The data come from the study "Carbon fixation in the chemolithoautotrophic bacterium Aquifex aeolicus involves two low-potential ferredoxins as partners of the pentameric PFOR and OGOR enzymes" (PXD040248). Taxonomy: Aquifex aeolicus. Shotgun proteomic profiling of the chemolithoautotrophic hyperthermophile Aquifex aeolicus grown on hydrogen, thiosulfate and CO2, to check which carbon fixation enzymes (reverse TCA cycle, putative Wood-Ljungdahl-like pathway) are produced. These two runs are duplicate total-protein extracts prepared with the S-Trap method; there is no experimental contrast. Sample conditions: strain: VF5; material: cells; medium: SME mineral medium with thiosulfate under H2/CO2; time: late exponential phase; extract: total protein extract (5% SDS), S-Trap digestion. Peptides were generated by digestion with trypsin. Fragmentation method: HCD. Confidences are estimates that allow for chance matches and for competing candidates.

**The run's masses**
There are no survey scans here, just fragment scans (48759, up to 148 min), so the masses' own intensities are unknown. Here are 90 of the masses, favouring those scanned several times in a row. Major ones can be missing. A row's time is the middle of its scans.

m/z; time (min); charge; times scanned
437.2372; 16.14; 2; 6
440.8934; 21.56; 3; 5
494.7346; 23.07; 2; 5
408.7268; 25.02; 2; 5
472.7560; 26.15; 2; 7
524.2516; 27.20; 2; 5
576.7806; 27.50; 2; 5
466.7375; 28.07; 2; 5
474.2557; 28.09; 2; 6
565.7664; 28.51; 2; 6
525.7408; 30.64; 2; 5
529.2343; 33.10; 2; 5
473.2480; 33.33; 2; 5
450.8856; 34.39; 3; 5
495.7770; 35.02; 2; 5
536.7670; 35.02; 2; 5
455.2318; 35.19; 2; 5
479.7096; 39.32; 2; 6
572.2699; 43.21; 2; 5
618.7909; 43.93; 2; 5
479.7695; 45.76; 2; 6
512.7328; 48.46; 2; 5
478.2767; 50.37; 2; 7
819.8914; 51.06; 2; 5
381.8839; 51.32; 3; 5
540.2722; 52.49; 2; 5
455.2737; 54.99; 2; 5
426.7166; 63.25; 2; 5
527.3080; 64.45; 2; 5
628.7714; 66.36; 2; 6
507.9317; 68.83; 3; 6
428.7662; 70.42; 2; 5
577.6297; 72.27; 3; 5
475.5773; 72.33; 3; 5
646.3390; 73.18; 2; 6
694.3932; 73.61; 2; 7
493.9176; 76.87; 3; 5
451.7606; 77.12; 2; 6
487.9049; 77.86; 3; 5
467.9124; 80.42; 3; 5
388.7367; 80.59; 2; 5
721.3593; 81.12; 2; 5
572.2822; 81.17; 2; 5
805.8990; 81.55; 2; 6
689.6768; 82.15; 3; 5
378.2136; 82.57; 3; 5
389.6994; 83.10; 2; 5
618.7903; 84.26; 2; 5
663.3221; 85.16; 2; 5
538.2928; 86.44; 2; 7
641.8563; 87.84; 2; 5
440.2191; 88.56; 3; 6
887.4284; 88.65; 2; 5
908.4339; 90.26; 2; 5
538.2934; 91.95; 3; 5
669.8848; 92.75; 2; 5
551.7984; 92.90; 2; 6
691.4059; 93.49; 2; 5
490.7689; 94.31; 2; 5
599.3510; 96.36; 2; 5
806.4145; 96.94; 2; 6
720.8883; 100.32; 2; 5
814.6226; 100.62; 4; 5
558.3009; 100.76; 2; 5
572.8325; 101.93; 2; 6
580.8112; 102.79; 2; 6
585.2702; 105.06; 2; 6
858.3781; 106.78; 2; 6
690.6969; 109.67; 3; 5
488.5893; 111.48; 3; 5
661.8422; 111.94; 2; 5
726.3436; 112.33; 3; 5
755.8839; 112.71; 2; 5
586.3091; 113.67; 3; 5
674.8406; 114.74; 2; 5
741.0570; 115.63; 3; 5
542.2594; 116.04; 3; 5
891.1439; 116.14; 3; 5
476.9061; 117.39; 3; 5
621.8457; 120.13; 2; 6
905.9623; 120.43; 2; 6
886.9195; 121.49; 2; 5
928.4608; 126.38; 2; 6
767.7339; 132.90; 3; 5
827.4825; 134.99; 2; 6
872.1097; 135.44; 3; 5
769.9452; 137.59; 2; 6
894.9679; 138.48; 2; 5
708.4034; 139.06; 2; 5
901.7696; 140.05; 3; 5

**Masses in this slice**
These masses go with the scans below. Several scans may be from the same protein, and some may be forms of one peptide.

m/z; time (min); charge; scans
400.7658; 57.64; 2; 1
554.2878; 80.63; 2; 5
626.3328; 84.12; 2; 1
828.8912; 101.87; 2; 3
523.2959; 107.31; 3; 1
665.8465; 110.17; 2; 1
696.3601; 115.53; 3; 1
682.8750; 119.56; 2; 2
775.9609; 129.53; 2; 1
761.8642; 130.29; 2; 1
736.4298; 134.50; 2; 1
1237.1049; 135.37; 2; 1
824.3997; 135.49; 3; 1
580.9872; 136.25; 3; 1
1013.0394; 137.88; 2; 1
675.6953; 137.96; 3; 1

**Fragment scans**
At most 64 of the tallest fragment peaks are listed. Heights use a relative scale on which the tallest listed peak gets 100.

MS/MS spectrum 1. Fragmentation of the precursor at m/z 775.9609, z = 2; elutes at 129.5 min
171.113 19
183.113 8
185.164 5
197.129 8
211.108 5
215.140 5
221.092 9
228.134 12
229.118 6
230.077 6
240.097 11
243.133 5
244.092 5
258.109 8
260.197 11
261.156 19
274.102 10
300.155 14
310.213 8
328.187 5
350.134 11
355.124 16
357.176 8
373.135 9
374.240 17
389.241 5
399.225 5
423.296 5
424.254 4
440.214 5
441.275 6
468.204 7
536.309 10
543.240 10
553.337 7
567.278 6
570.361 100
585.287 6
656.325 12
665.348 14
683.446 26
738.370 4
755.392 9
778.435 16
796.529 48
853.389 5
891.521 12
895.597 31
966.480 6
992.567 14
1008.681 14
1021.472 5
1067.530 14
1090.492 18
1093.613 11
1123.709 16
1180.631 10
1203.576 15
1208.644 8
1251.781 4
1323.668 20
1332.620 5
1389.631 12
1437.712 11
Possible peptides:
  AVEQDLVIIPVINK	0.99
Source protein: Elongation factor 4 (lepA, O67618)
Annotation: b2 = 171.113, int. PV = 197.129, int. VE-18 = 211.108, int. VE = 229.118, int. EQ-18 = 240.097, int. QD = 244.092, int. EQ = 258.109, y2 = 261.156, b3 = 300.155, int. IPV = 310.213, int. DLV = 328.187, int. EQD-18 = 355.124, int. VEQ = 357.176, int. EQD = 373.135, y3 = 374.240, int. VIIP = 423.296, int. PVIN = 424.254, b5 = 543.240, y5-17 = 553.337, y5 = 570.361, b6 = 656.325, y6 = 683.446, b7-17 = 738.370, b7 = 755.392, y7 = 796.529, y8 = 895.597, y9 = 1008.681, y10 = 1123.709
Another precursor seems to contribute: INDDTTLIEFELK (2+), giving b2 = 228.134, y2 = 260.197, y3 = 389.241, y4 = 536.309, y5 = 665.348, y6 = 778.435, y7 = 891.521, y8 = 992.567, y9 = 1093.613, y10 = 1208.644, y11 = 1323.668, y12 = 1437.712

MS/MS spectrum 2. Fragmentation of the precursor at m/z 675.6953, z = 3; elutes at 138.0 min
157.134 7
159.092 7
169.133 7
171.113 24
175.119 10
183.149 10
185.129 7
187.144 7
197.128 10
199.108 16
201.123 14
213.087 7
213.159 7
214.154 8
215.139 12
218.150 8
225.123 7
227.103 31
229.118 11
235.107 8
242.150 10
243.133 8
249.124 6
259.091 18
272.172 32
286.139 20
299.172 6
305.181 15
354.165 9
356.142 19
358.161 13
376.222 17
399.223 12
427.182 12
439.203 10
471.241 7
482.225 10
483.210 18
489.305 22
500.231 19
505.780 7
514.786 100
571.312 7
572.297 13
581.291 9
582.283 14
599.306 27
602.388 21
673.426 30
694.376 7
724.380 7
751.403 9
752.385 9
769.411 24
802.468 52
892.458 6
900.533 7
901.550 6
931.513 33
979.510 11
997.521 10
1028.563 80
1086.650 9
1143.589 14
Possible peptides:
  QIEEVLGLDPEEAILASAK	0.99
Source protein: Elongation factor 4 (lepA, O67618)
Annotation: int. AI-28 = 157.134, int. LG = 171.113, int. AI = 185.129, int. PE-28 = 199.108, y2-17 = 201.123, int. DP = 213.087, int. VL = 213.159, a2 = 214.154, int. IE-28 = 215.139, y2 = 218.150, b2-17 = 225.123, int. PE = 227.103, int. EV = 229.118, b2 = 242.150, int. IE = 243.133, int. EE = 259.091, int. GLD = 286.139, y3 = 305.181, b3-17 = 354.165, int. EEV = 358.161, y4 = 376.222, int. EVLG = 399.223, int. PEEA = 427.182, b4-18 = 482.225, b4-17 = 483.210, y5 = 489.305, b4 = 500.231, y10-18^2+ = 505.780, y10^2+ = 514.786, a5 = 571.312, y11^2+ = 572.297, b5-18 = 581.291, b5-17 = 582.283, b5 = 599.306, y6 = 602.388, y7 = 673.426, b6-18 = 694.376, b7-18 = 751.403, b7-17 = 752.385, b7 = 769.411, y8 = 802.468, y9 = 931.513, b9-18 = 979.510, b9 = 997.521, y10 = 1028.563, y11 = 1143.589

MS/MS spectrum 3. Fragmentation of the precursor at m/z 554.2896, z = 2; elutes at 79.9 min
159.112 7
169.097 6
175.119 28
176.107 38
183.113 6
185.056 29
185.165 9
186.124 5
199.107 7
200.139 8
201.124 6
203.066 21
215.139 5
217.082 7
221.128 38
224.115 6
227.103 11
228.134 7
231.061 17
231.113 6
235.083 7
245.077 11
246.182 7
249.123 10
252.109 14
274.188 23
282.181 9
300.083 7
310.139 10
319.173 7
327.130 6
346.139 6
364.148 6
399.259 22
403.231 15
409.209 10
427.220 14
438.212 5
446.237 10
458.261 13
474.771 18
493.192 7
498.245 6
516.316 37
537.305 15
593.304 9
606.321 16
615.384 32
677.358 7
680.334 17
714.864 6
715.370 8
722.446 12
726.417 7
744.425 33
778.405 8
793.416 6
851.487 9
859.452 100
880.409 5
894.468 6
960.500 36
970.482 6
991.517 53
Possible peptides:
  FTDEVIEVR	0.99
Source protein: Elongation factor 4 (lepA, O67618)
Annotation: y1 = 175.119, int. TD = 217.082, a2 = 221.128, b2-18 = 231.113, int. DE = 245.077, b2 = 249.123, y2 = 274.188, b3-18 = 346.139, b3 = 364.148, y3 = 403.231, b4 = 493.192, y4 = 516.316, y5 = 615.384, y6-18 = 726.417, y6 = 744.425, y7 = 859.452, y8 = 960.500

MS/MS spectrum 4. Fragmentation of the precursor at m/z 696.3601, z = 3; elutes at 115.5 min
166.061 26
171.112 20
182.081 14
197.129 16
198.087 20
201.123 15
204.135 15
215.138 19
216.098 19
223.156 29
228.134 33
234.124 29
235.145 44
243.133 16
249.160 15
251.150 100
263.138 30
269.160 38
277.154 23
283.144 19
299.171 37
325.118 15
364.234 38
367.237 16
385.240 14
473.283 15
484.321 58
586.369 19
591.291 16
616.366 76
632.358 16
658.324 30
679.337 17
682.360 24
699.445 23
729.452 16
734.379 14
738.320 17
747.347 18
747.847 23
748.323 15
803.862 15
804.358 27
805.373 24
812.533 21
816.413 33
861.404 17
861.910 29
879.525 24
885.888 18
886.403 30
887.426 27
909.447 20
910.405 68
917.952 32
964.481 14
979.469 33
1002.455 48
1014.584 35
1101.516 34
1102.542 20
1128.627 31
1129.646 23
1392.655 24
Possible peptides:
  LHLIDTPGHVDFSYEVSR isolated at M+2	0.80
  something unlisted	0.20
Source protein: Elongation factor 4 (lepA, O67618), if the peptide is right
Annotation: a2 = 223.156, b2 = 251.150, b3 = 364.234, y13^2+ = 747.347, y13^2+ M+1 = 747.847, y15^2+ = 861.404, y15^2+ M+1 = 861.910, y7 = 887.426, y16-17^2+ = 909.447, y16^2+ = 917.952, y8 = 1002.455, y9 = 1101.516, y12 = 1392.655

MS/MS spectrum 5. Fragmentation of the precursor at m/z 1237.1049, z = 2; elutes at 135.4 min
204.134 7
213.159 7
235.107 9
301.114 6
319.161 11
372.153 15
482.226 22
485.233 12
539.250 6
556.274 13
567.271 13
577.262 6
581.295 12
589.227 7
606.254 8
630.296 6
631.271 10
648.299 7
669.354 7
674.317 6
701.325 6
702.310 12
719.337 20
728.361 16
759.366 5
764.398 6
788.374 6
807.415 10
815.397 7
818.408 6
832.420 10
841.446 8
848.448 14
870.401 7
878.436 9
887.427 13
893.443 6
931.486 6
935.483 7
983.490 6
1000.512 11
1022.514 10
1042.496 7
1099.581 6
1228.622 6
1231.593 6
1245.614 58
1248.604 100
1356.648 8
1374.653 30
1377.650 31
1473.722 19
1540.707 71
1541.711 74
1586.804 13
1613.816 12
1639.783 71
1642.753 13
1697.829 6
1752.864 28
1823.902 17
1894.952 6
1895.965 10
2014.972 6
Possible peptides:
  YAINDAAIVYEPESSPALGMGFR isolated at M+2	0.99
Source protein: Elongation factor 4 (lepA, O67618)
Annotation: int. IV = 213.159, b2 = 235.107, int. NDA = 301.114, int. NDAA = 372.153, y5 = 567.271, b5 = 577.262, b6-18 = 630.296, b6-17 = 631.271, b6 = 648.299, b7-18 = 701.325, b7-17 = 702.310, b7 = 719.337, b8-17 = 815.397, b8 = 832.420, y8 = 848.448, b9 = 931.486, y9 = 935.483, y10 = 1022.514, y12-17 = 1231.593, y12 = 1248.604, y13 = 1377.650, y14 = 1540.707, y14 M+1 = 1541.711, y15 = 1639.783, y16 = 1752.864, y17 = 1823.902, y18 = 1894.952, y18 M+1 = 1895.965

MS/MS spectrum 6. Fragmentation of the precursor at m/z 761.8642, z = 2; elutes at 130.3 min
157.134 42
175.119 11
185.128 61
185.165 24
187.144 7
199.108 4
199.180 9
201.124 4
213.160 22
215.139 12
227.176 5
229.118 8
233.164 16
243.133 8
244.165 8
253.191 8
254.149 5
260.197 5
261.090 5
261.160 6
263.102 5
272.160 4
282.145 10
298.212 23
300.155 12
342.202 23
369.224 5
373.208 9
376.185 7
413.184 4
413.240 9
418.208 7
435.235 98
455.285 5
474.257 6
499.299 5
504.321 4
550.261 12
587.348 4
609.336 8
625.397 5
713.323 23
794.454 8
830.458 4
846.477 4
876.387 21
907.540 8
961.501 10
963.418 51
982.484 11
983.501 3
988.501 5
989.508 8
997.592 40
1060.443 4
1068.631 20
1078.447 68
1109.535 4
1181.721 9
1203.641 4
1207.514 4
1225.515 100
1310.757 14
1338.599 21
Possible peptides:
  ALIFDSYYDPYR	0.99
Source protein: Elongation factor 4 (lepA, O67618)
Annotation: a2 = 157.134, y1 = 175.119, b2 = 185.128, int. LI-28 = 199.180, int. LI = 227.176, int. IF-28 = 233.164, int. IF = 261.160, int. FD = 263.102, b3 = 298.212, int. IFD = 376.185, y3-17 = 418.208, y3 = 435.235, y4 = 550.261, y5 = 713.323, y6 = 876.387, y7 = 963.418, y8-18 = 1060.443, y8 = 1078.447, y9-18 = 1207.514, y9 = 1225.515, y10 = 1338.599
Another precursor seems to contribute: LVEIAPSLILTPEK (2+), giving b2 = 213.160, b3 = 342.202, y3 = 373.208, b4 = 455.285, y4 = 474.257, y9 = 997.592, y10 = 1068.631, y11 = 1181.721, y12 = 1310.757

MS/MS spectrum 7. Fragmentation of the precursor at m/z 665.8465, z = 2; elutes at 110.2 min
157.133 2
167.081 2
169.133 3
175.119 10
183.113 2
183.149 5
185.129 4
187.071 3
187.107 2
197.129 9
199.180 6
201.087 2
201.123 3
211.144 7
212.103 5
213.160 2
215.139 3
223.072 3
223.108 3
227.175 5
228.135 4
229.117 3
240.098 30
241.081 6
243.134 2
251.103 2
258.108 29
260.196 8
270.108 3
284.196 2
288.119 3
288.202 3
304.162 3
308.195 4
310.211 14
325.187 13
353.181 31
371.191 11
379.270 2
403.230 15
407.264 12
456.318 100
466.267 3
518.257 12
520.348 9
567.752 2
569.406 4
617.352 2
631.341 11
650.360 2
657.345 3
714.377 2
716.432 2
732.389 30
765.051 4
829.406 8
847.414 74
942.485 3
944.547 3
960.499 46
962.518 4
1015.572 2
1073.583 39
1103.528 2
Possible peptides:
  EQLLDTLDVER	0.99
Source protein: Elongation factor 4 (lepA, O67618)
Annotation: y1 = 175.119, int. TL-18 = 197.129, int. LL-28 = 199.180, int. LD-28 = 201.123, int. TL = 215.139, int. LL = 227.175, int. LD = 229.117, b2-18 = 240.098, b2-17 = 241.081, b2 = 258.108, y2 = 304.162, b3-18 = 353.181, b3 = 371.191, y3 = 403.230, b4-18 = 466.267, y4 = 518.257, y5 = 631.341, y6-18 = 714.377, y6 = 732.389, y7-18 = 829.406, y7 = 847.414, y8-18 = 942.485, y8 = 960.499, y9 = 1073.583

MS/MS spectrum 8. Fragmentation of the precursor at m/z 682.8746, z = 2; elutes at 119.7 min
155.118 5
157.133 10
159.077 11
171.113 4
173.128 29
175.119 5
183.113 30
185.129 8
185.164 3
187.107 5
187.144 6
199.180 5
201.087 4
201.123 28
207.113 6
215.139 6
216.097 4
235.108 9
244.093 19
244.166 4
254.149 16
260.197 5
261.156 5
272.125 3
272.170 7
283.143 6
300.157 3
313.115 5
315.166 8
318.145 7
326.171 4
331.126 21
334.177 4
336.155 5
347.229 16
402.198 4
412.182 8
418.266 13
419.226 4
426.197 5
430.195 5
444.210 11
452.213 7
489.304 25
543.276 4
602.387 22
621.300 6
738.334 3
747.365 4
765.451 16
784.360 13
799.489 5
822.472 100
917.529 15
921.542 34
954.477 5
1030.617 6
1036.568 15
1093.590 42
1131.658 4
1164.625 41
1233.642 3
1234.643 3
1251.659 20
Possible peptides:
  LSAGDVGYIAASIK	0.99
Source protein: Elongation factor 4 (lepA, O67618)
Annotation: int. IA-28 = 157.133, int. SA = 159.077, a2 = 173.128, b2-18 = 183.113, int. IA = 185.129, b2 = 201.123, int. SAG = 216.097, int. AGD = 244.093, a3 = 244.166, b3-18 = 254.149, y2 = 260.197, int. GDV = 272.125, int. SAGD = 331.126, int. GYI = 334.177, y3 = 347.229, y4 = 418.266, int. YIAA = 419.226, b5-18 = 426.197, b5 = 444.210, y5 = 489.304, b6 = 543.276, y6 = 602.387, y7 = 765.451, y8 = 822.472, y9 = 921.542, y10 = 1036.568, y11 = 1093.590, y12 = 1164.625, y13-18 = 1233.642, y13-17 = 1234.643, y13 = 1251.659
Another precursor seems to contribute: YATLGDVVTVTVK (2+), giving b2 = 235.108, b3 = 336.155, y9 = 917.529, y10 = 1030.617, y11 = 1131.658

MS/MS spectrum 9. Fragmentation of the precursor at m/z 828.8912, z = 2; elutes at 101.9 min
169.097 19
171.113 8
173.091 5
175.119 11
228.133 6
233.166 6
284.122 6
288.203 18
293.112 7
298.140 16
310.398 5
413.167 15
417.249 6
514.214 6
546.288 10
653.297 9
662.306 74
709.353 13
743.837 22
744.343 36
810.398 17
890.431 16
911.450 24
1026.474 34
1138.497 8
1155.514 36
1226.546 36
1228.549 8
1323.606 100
Possible peptides:
  GIYPAEDTTYEELR	0.99
Source protein: Elongation factor 4 (lepA, O67618)
Annotation: int. PA = 169.097, b2 = 171.113, y1 = 175.119, y2 = 288.203, int. YE = 293.112, int. PAE = 298.140, int. PAED = 413.167, y3 = 417.249, int. PAEDT = 514.214, y4 = 546.288, y11-18^2+ = 653.297, y11^2+ = 662.306, y5 = 709.353, y12^2+ = 743.837, y12^2+ M+1 = 744.343, y6 = 810.398, y7 = 911.450, y8 = 1026.474, y9-17 = 1138.497, y9 = 1155.514, y10 = 1226.546, y11 = 1323.606

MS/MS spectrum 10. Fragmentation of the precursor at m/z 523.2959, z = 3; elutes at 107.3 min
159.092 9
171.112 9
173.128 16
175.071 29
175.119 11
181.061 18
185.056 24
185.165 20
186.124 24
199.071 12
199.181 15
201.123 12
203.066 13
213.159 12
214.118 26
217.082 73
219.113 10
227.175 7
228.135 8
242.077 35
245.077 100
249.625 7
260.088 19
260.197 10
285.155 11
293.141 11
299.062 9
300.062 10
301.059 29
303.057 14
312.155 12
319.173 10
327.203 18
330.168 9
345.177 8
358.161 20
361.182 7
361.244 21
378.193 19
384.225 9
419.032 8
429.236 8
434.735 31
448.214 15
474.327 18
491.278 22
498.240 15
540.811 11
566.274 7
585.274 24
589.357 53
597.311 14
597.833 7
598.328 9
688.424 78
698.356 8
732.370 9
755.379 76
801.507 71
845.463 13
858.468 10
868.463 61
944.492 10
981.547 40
Possible peptides:
  KPVDALSFIVHADR	0.55
  something unlisted	0.45
Source protein: Elongation factor 4 (lepA, O67618), if the peptide is right
Annotation: y1 = 175.119, y4^2+ = 249.625, y3 = 361.182, y7^2+ = 429.236, y4 = 498.240, y5 = 597.311, b8 = 858.468, y8 = 944.492

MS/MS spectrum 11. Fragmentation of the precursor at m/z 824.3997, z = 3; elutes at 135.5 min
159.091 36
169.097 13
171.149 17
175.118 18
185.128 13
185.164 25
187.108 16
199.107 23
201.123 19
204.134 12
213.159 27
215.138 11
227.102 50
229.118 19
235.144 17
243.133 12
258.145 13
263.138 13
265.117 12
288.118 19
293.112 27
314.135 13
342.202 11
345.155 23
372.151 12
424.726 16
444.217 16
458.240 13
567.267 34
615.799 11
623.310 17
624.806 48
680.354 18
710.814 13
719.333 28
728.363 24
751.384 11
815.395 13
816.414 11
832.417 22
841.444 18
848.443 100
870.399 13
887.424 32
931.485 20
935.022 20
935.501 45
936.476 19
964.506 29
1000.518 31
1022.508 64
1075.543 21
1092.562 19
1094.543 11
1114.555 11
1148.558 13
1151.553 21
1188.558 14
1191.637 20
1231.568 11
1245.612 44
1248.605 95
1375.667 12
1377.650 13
Possible peptides:
  YAINDAAIVYEPESSPALGMGFR	0.99
Source protein: Elongation factor 4 (lepA, O67618)
Annotation: y1 = 175.118, int. PES = 314.135, int. NDAA = 372.151, y8^2+ = 424.726, b4-18 = 444.217, y5 = 567.267, y12-18^2+ = 615.799, y12^2+ = 624.806, y6 = 680.354, b7 = 719.333, y7 = 751.384, b8-17 = 815.395, b8 = 832.417, y8 = 848.443, b9 = 931.485, y10 = 1022.508, b10 = 1094.543, y11 = 1151.553, y12-17 = 1231.568, y12 = 1248.605, y13 = 1377.650

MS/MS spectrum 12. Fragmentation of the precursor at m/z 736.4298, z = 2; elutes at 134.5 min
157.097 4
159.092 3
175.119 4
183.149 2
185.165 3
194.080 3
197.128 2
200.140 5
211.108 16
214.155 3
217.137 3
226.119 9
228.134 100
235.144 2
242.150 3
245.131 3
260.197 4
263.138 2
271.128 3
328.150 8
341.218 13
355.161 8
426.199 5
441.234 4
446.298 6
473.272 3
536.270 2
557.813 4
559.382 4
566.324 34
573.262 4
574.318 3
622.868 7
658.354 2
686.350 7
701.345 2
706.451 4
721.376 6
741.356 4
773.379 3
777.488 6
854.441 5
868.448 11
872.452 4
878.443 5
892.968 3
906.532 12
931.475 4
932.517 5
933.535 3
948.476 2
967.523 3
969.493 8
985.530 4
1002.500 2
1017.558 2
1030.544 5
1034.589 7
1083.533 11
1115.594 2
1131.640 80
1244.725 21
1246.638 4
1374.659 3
Possible peptides:
  VQLPQEAFLSVLK	0.99
Source protein: Elongation factor 4 (lepA, O67618)
Annotation: a2 = 200.140, b2-17 = 211.108, int. QL-28 = 214.155, int. PQ = 226.119, b2 = 228.134, int. QL = 242.150, y2 = 260.197, b3 = 341.218, int. PQE = 355.161, int. PQEA = 426.199, y4 = 446.298, y10-17^2+ = 557.813, y5 = 559.382, b5 = 566.324, y11^2+ = 622.868, int. PQEAFL = 686.350, y6 = 706.451, y7 = 777.488, y8 = 906.532, y9-17 = 1017.558, y9 = 1034.589, y10 = 1131.640, y11 = 1244.725
Another precursor seems to contribute: VGAYNTFFNWVR (2+), giving b2 = 157.097, y1 = 175.119, y5 = 721.376, y6 = 868.448, y7 = 969.493, y8 = 1083.533, y11 = 1374.659

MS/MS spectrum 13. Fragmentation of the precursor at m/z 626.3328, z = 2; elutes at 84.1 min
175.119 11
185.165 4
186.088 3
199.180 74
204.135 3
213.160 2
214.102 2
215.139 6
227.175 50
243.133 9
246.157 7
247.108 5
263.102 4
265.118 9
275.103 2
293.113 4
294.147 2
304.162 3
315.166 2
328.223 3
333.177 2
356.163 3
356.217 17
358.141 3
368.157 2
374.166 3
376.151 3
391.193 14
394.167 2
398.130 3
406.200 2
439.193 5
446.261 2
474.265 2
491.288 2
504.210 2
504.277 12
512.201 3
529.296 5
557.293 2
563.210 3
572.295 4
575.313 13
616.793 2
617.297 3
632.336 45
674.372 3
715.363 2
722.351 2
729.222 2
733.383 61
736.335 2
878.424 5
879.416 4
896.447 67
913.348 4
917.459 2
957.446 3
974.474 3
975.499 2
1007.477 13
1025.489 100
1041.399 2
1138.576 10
Possible peptides:
  LLEYTGAISER	0.99
Source protein: Elongation factor 4 (lepA, O67618)
Annotation: y1 = 175.119, a2 = 199.180, int. LE-28 = 215.139, b2 = 227.175, int. LE = 243.133, int. YT-18 = 247.108, int. YT = 265.118, int. EY-18 = 275.103, int. EY = 293.113, y2 = 304.162, a3 = 328.223, b3 = 356.217, y3-17 = 374.166, y3 = 391.193, int. LEY = 406.200, y4 = 504.277, y5 = 575.313, y6 = 632.336, y7 = 733.383, y8-17 = 879.416, y8 = 896.447, y9-18 = 1007.477, y9 = 1025.489, y10 = 1138.576

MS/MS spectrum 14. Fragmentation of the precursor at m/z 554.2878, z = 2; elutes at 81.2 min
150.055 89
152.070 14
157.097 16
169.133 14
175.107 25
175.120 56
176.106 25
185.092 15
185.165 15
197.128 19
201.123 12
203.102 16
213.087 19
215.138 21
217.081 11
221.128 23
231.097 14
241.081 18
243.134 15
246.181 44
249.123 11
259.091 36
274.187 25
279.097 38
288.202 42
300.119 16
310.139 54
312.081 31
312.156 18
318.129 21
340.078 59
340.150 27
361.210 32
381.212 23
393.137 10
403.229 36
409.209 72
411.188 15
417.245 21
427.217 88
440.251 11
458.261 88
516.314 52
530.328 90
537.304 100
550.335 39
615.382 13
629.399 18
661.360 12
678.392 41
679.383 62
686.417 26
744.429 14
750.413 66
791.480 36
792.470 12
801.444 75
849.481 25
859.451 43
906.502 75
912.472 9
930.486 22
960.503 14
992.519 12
Same precursor as scan 3. Recurring here: that scan's y1, y2, y3, y4, y5, y6, y7 and y8.
Possible peptides:
  FTDEVIEVR	0.90
  EEVAYIIDR	0.05
Different peptides fit this precursor.
Source protein: Elongation factor 4 (lepA, O67618)
Annotation under the best match: y1 = 175.120, a2 = 221.128, b2 = 249.123, y2 = 274.187, y3 = 403.229, y4 = 516.314, y5 = 615.382, y6 = 744.429, y7 = 859.451, y8 = 960.503

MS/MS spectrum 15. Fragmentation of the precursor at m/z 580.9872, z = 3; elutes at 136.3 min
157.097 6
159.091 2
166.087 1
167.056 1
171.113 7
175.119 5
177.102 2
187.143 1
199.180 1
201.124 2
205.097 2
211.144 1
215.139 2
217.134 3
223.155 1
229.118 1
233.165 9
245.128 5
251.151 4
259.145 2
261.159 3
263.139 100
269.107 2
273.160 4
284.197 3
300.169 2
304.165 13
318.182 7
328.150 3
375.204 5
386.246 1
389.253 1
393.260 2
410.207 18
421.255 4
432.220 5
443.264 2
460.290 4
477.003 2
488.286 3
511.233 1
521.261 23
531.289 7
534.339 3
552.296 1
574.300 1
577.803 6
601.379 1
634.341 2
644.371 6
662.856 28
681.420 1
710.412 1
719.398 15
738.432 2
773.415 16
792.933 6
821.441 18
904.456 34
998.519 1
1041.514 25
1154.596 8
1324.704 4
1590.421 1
Possible peptides:
  VGFLGLLHMEIVQER	0.99
Source protein: Elongation factor 4 (lepA, O67618)
Annotation: b2 = 157.097, int. LG = 171.113, y1 = 175.119, int. GF-28 = 177.102, int. GF = 205.097, int. LH-28 = 223.155, int. FL-28 = 233.165, int. LH = 251.151, int. FL = 261.159, int. HM = 269.107, int. LGL = 284.197, b3 = 304.165, int. GFL = 318.182, int. GFLG = 375.204, int. GLLH = 421.255, y3 = 432.220, int. LHME = 511.233, y8^2+ = 521.261, y4 = 531.289, y9^2+ = 577.803, y10^2+ = 634.341, y5 = 644.371, y11^2+ = 662.856, b13^2+ = 719.398, y6 = 773.415, y13^2+ = 792.933, y14^2+ = 821.441, y7 = 904.456, y8 = 1041.514, y9 = 1154.596, y11 = 1324.704

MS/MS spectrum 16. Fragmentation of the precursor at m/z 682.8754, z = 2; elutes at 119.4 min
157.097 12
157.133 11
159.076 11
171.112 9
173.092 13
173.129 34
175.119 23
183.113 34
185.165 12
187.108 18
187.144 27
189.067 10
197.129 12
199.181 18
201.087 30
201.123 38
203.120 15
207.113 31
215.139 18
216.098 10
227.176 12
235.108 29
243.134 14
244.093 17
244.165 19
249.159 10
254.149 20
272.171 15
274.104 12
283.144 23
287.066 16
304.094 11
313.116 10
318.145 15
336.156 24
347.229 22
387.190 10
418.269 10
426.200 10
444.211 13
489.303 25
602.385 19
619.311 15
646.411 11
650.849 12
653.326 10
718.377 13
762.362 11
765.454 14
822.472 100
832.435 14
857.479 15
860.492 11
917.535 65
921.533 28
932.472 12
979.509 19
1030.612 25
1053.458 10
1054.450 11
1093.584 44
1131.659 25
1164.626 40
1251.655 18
The same precursor as scan 8 and at about the same time. Shared peaks include that scan's y5, y6, y7, y8, y9, y11, y12 and y13.
Possible peptides:
  LSAGDVGYIAASIK	0.99
Source protein: Elongation factor 4 (lepA, O67618)
Annotation: a2 = 173.129, b2-18 = 183.113, b2 = 201.123, int. SAG = 216.098, int. AGD = 244.093, a3 = 244.165, b3-18 = 254.149, y3 = 347.229, y4 = 418.269, b5-18 = 426.200, b5 = 444.211, y5 = 489.303, y6 = 602.385, y7 = 765.454, y8 = 822.472, y9 = 921.533, y11 = 1093.584, y12 = 1164.626, y13 = 1251.655
Another precursor seems to contribute: YATLGDVVTVTVK (2+), giving b2 = 235.108, b3 = 336.156, y6 = 646.411, y9 = 917.535, y10 = 1030.612, y11 = 1131.659

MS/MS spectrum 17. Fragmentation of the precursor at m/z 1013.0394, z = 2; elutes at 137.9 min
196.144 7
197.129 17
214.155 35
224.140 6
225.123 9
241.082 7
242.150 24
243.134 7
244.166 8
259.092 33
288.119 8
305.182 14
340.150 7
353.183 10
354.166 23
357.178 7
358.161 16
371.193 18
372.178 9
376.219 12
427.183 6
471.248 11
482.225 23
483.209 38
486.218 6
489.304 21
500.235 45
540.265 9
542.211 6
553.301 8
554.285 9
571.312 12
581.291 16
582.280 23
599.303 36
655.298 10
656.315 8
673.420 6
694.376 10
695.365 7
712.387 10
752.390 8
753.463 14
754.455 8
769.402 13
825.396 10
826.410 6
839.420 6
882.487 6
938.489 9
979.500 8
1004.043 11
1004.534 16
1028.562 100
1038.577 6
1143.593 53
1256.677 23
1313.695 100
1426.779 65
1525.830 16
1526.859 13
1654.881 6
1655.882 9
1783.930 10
The same neutral mass as scan 2, in a different charge state and at about the same time. The peaks in common include scan 2's b5, b7, y3, y4, y5, y7, y10 and y11.
Possible peptides:
  QIEEVLGLDPEEAILASAK	0.99
Source protein: Elongation factor 4 (lepA, O67618)
Annotation: a2 = 214.155, b2-18 = 224.140, b2-17 = 225.123, int. EE-18 = 241.082, b2 = 242.150, int. IE = 243.134, int. EE = 259.092, y3 = 305.182, int. EEV-18 = 340.150, b3-18 = 353.183, b3-17 = 354.166, int. EEV = 358.161, b3 = 371.193, int. IEE = 372.178, y4 = 376.219, int. PEEA = 427.183, int. IEEV = 471.248, b4-18 = 482.225, b4-17 = 483.209, y5 = 489.304, b4 = 500.235, int. PEEAI = 540.265, a5 = 571.312, b5-18 = 581.291, b5-17 = 582.280, b5 = 599.303, y7 = 673.420, b6-18 = 694.376, b6-17 = 695.365, b6 = 712.387, b7-17 = 752.390, b7 = 769.402, b8 = 882.487, b9-18 = 979.500, parent-18^2+ = 1004.043, parent-17^2+ = 1004.534, y10 = 1028.562, y11 = 1143.593, y12 = 1256.677, y13 = 1313.695, y14 = 1426.779, y16 = 1654.881, y16 M+1 = 1655.882, y17 = 1783.930

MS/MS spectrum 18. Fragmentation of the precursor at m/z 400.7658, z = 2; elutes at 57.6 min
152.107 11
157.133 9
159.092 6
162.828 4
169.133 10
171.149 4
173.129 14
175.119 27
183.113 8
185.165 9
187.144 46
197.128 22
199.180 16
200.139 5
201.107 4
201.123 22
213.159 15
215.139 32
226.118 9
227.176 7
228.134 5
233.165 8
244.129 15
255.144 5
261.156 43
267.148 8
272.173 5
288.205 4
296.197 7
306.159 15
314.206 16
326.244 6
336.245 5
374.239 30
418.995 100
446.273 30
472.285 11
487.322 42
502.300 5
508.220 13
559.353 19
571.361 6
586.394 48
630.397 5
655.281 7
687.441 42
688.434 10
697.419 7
Possible peptides:
  LTVLINK	0.99
Source protein: Elongation factor 4 (lepA, O67618)
Annotation: int. TV-28 = 173.129, int. TV-18 = 183.113, int. VL-28 = 185.165, a2 = 187.144, b2-18 = 197.128, int. LI-28 = 199.180, int. IN-28 = 200.139, int. TV = 201.123, int. VL = 213.159, b2 = 215.139, int. LI = 227.176, int. IN = 228.134, y2-17 = 244.129, y2 = 261.156, b3-18 = 296.197, b3 = 314.206, int. VLI = 326.244, y3 = 374.239, y4 = 487.322, y5 = 586.394, y6 = 687.441

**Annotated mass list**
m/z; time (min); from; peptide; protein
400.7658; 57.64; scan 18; LTVLINK; lepA
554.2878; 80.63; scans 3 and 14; FTDEVIEVR; lepA
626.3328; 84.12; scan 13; LLEYTGAISER; lepA
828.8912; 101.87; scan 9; GIYPAEDTTYEELR; lepA
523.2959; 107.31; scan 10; KPVDALSFIVHADR (uncertain); lepA, if the peptide is right
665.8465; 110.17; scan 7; EQLLDTLDVER; lepA
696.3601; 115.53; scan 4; LHLIDTPGHVDFSYEVSR isolated at M+2 (uncertain); lepA, if the peptide is right
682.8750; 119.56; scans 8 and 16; LSAGDVGYIAASIK; lepA
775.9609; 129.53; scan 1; AVEQDLVIIPVINK; lepA
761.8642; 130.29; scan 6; ALIFDSYYDPYR; lepA
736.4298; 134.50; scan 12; VQLPQEAFLSVLK; lepA
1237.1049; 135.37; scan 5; YAINDAAIVYEPESSPALGMGFR isolated at M+2; lepA
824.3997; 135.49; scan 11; YAINDAAIVYEPESSPALGMGFR; lepA
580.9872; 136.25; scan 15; VGFLGLLHMEIVQER; lepA
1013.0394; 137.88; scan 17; QIEEVLGLDPEEAILASAK; lepA
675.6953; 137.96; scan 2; QIEEVLGLDPEEAILASAK; lepA

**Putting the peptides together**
- Scans 1, 2, 3, 5, 6, 7, 8, 9, 11, 12, 13, 14, 15, 16, 17 and 18: 12 peptides of Elongation factor 4 (lepA, O67618). These scans cover residues 26-36, 40-50, 121-134, 148-166, 195-206, 252-265, 300-313, 319-356, 380-388, 488-494 and 586-598 of its 600 residues. Scans 4 and 10 may belong here too.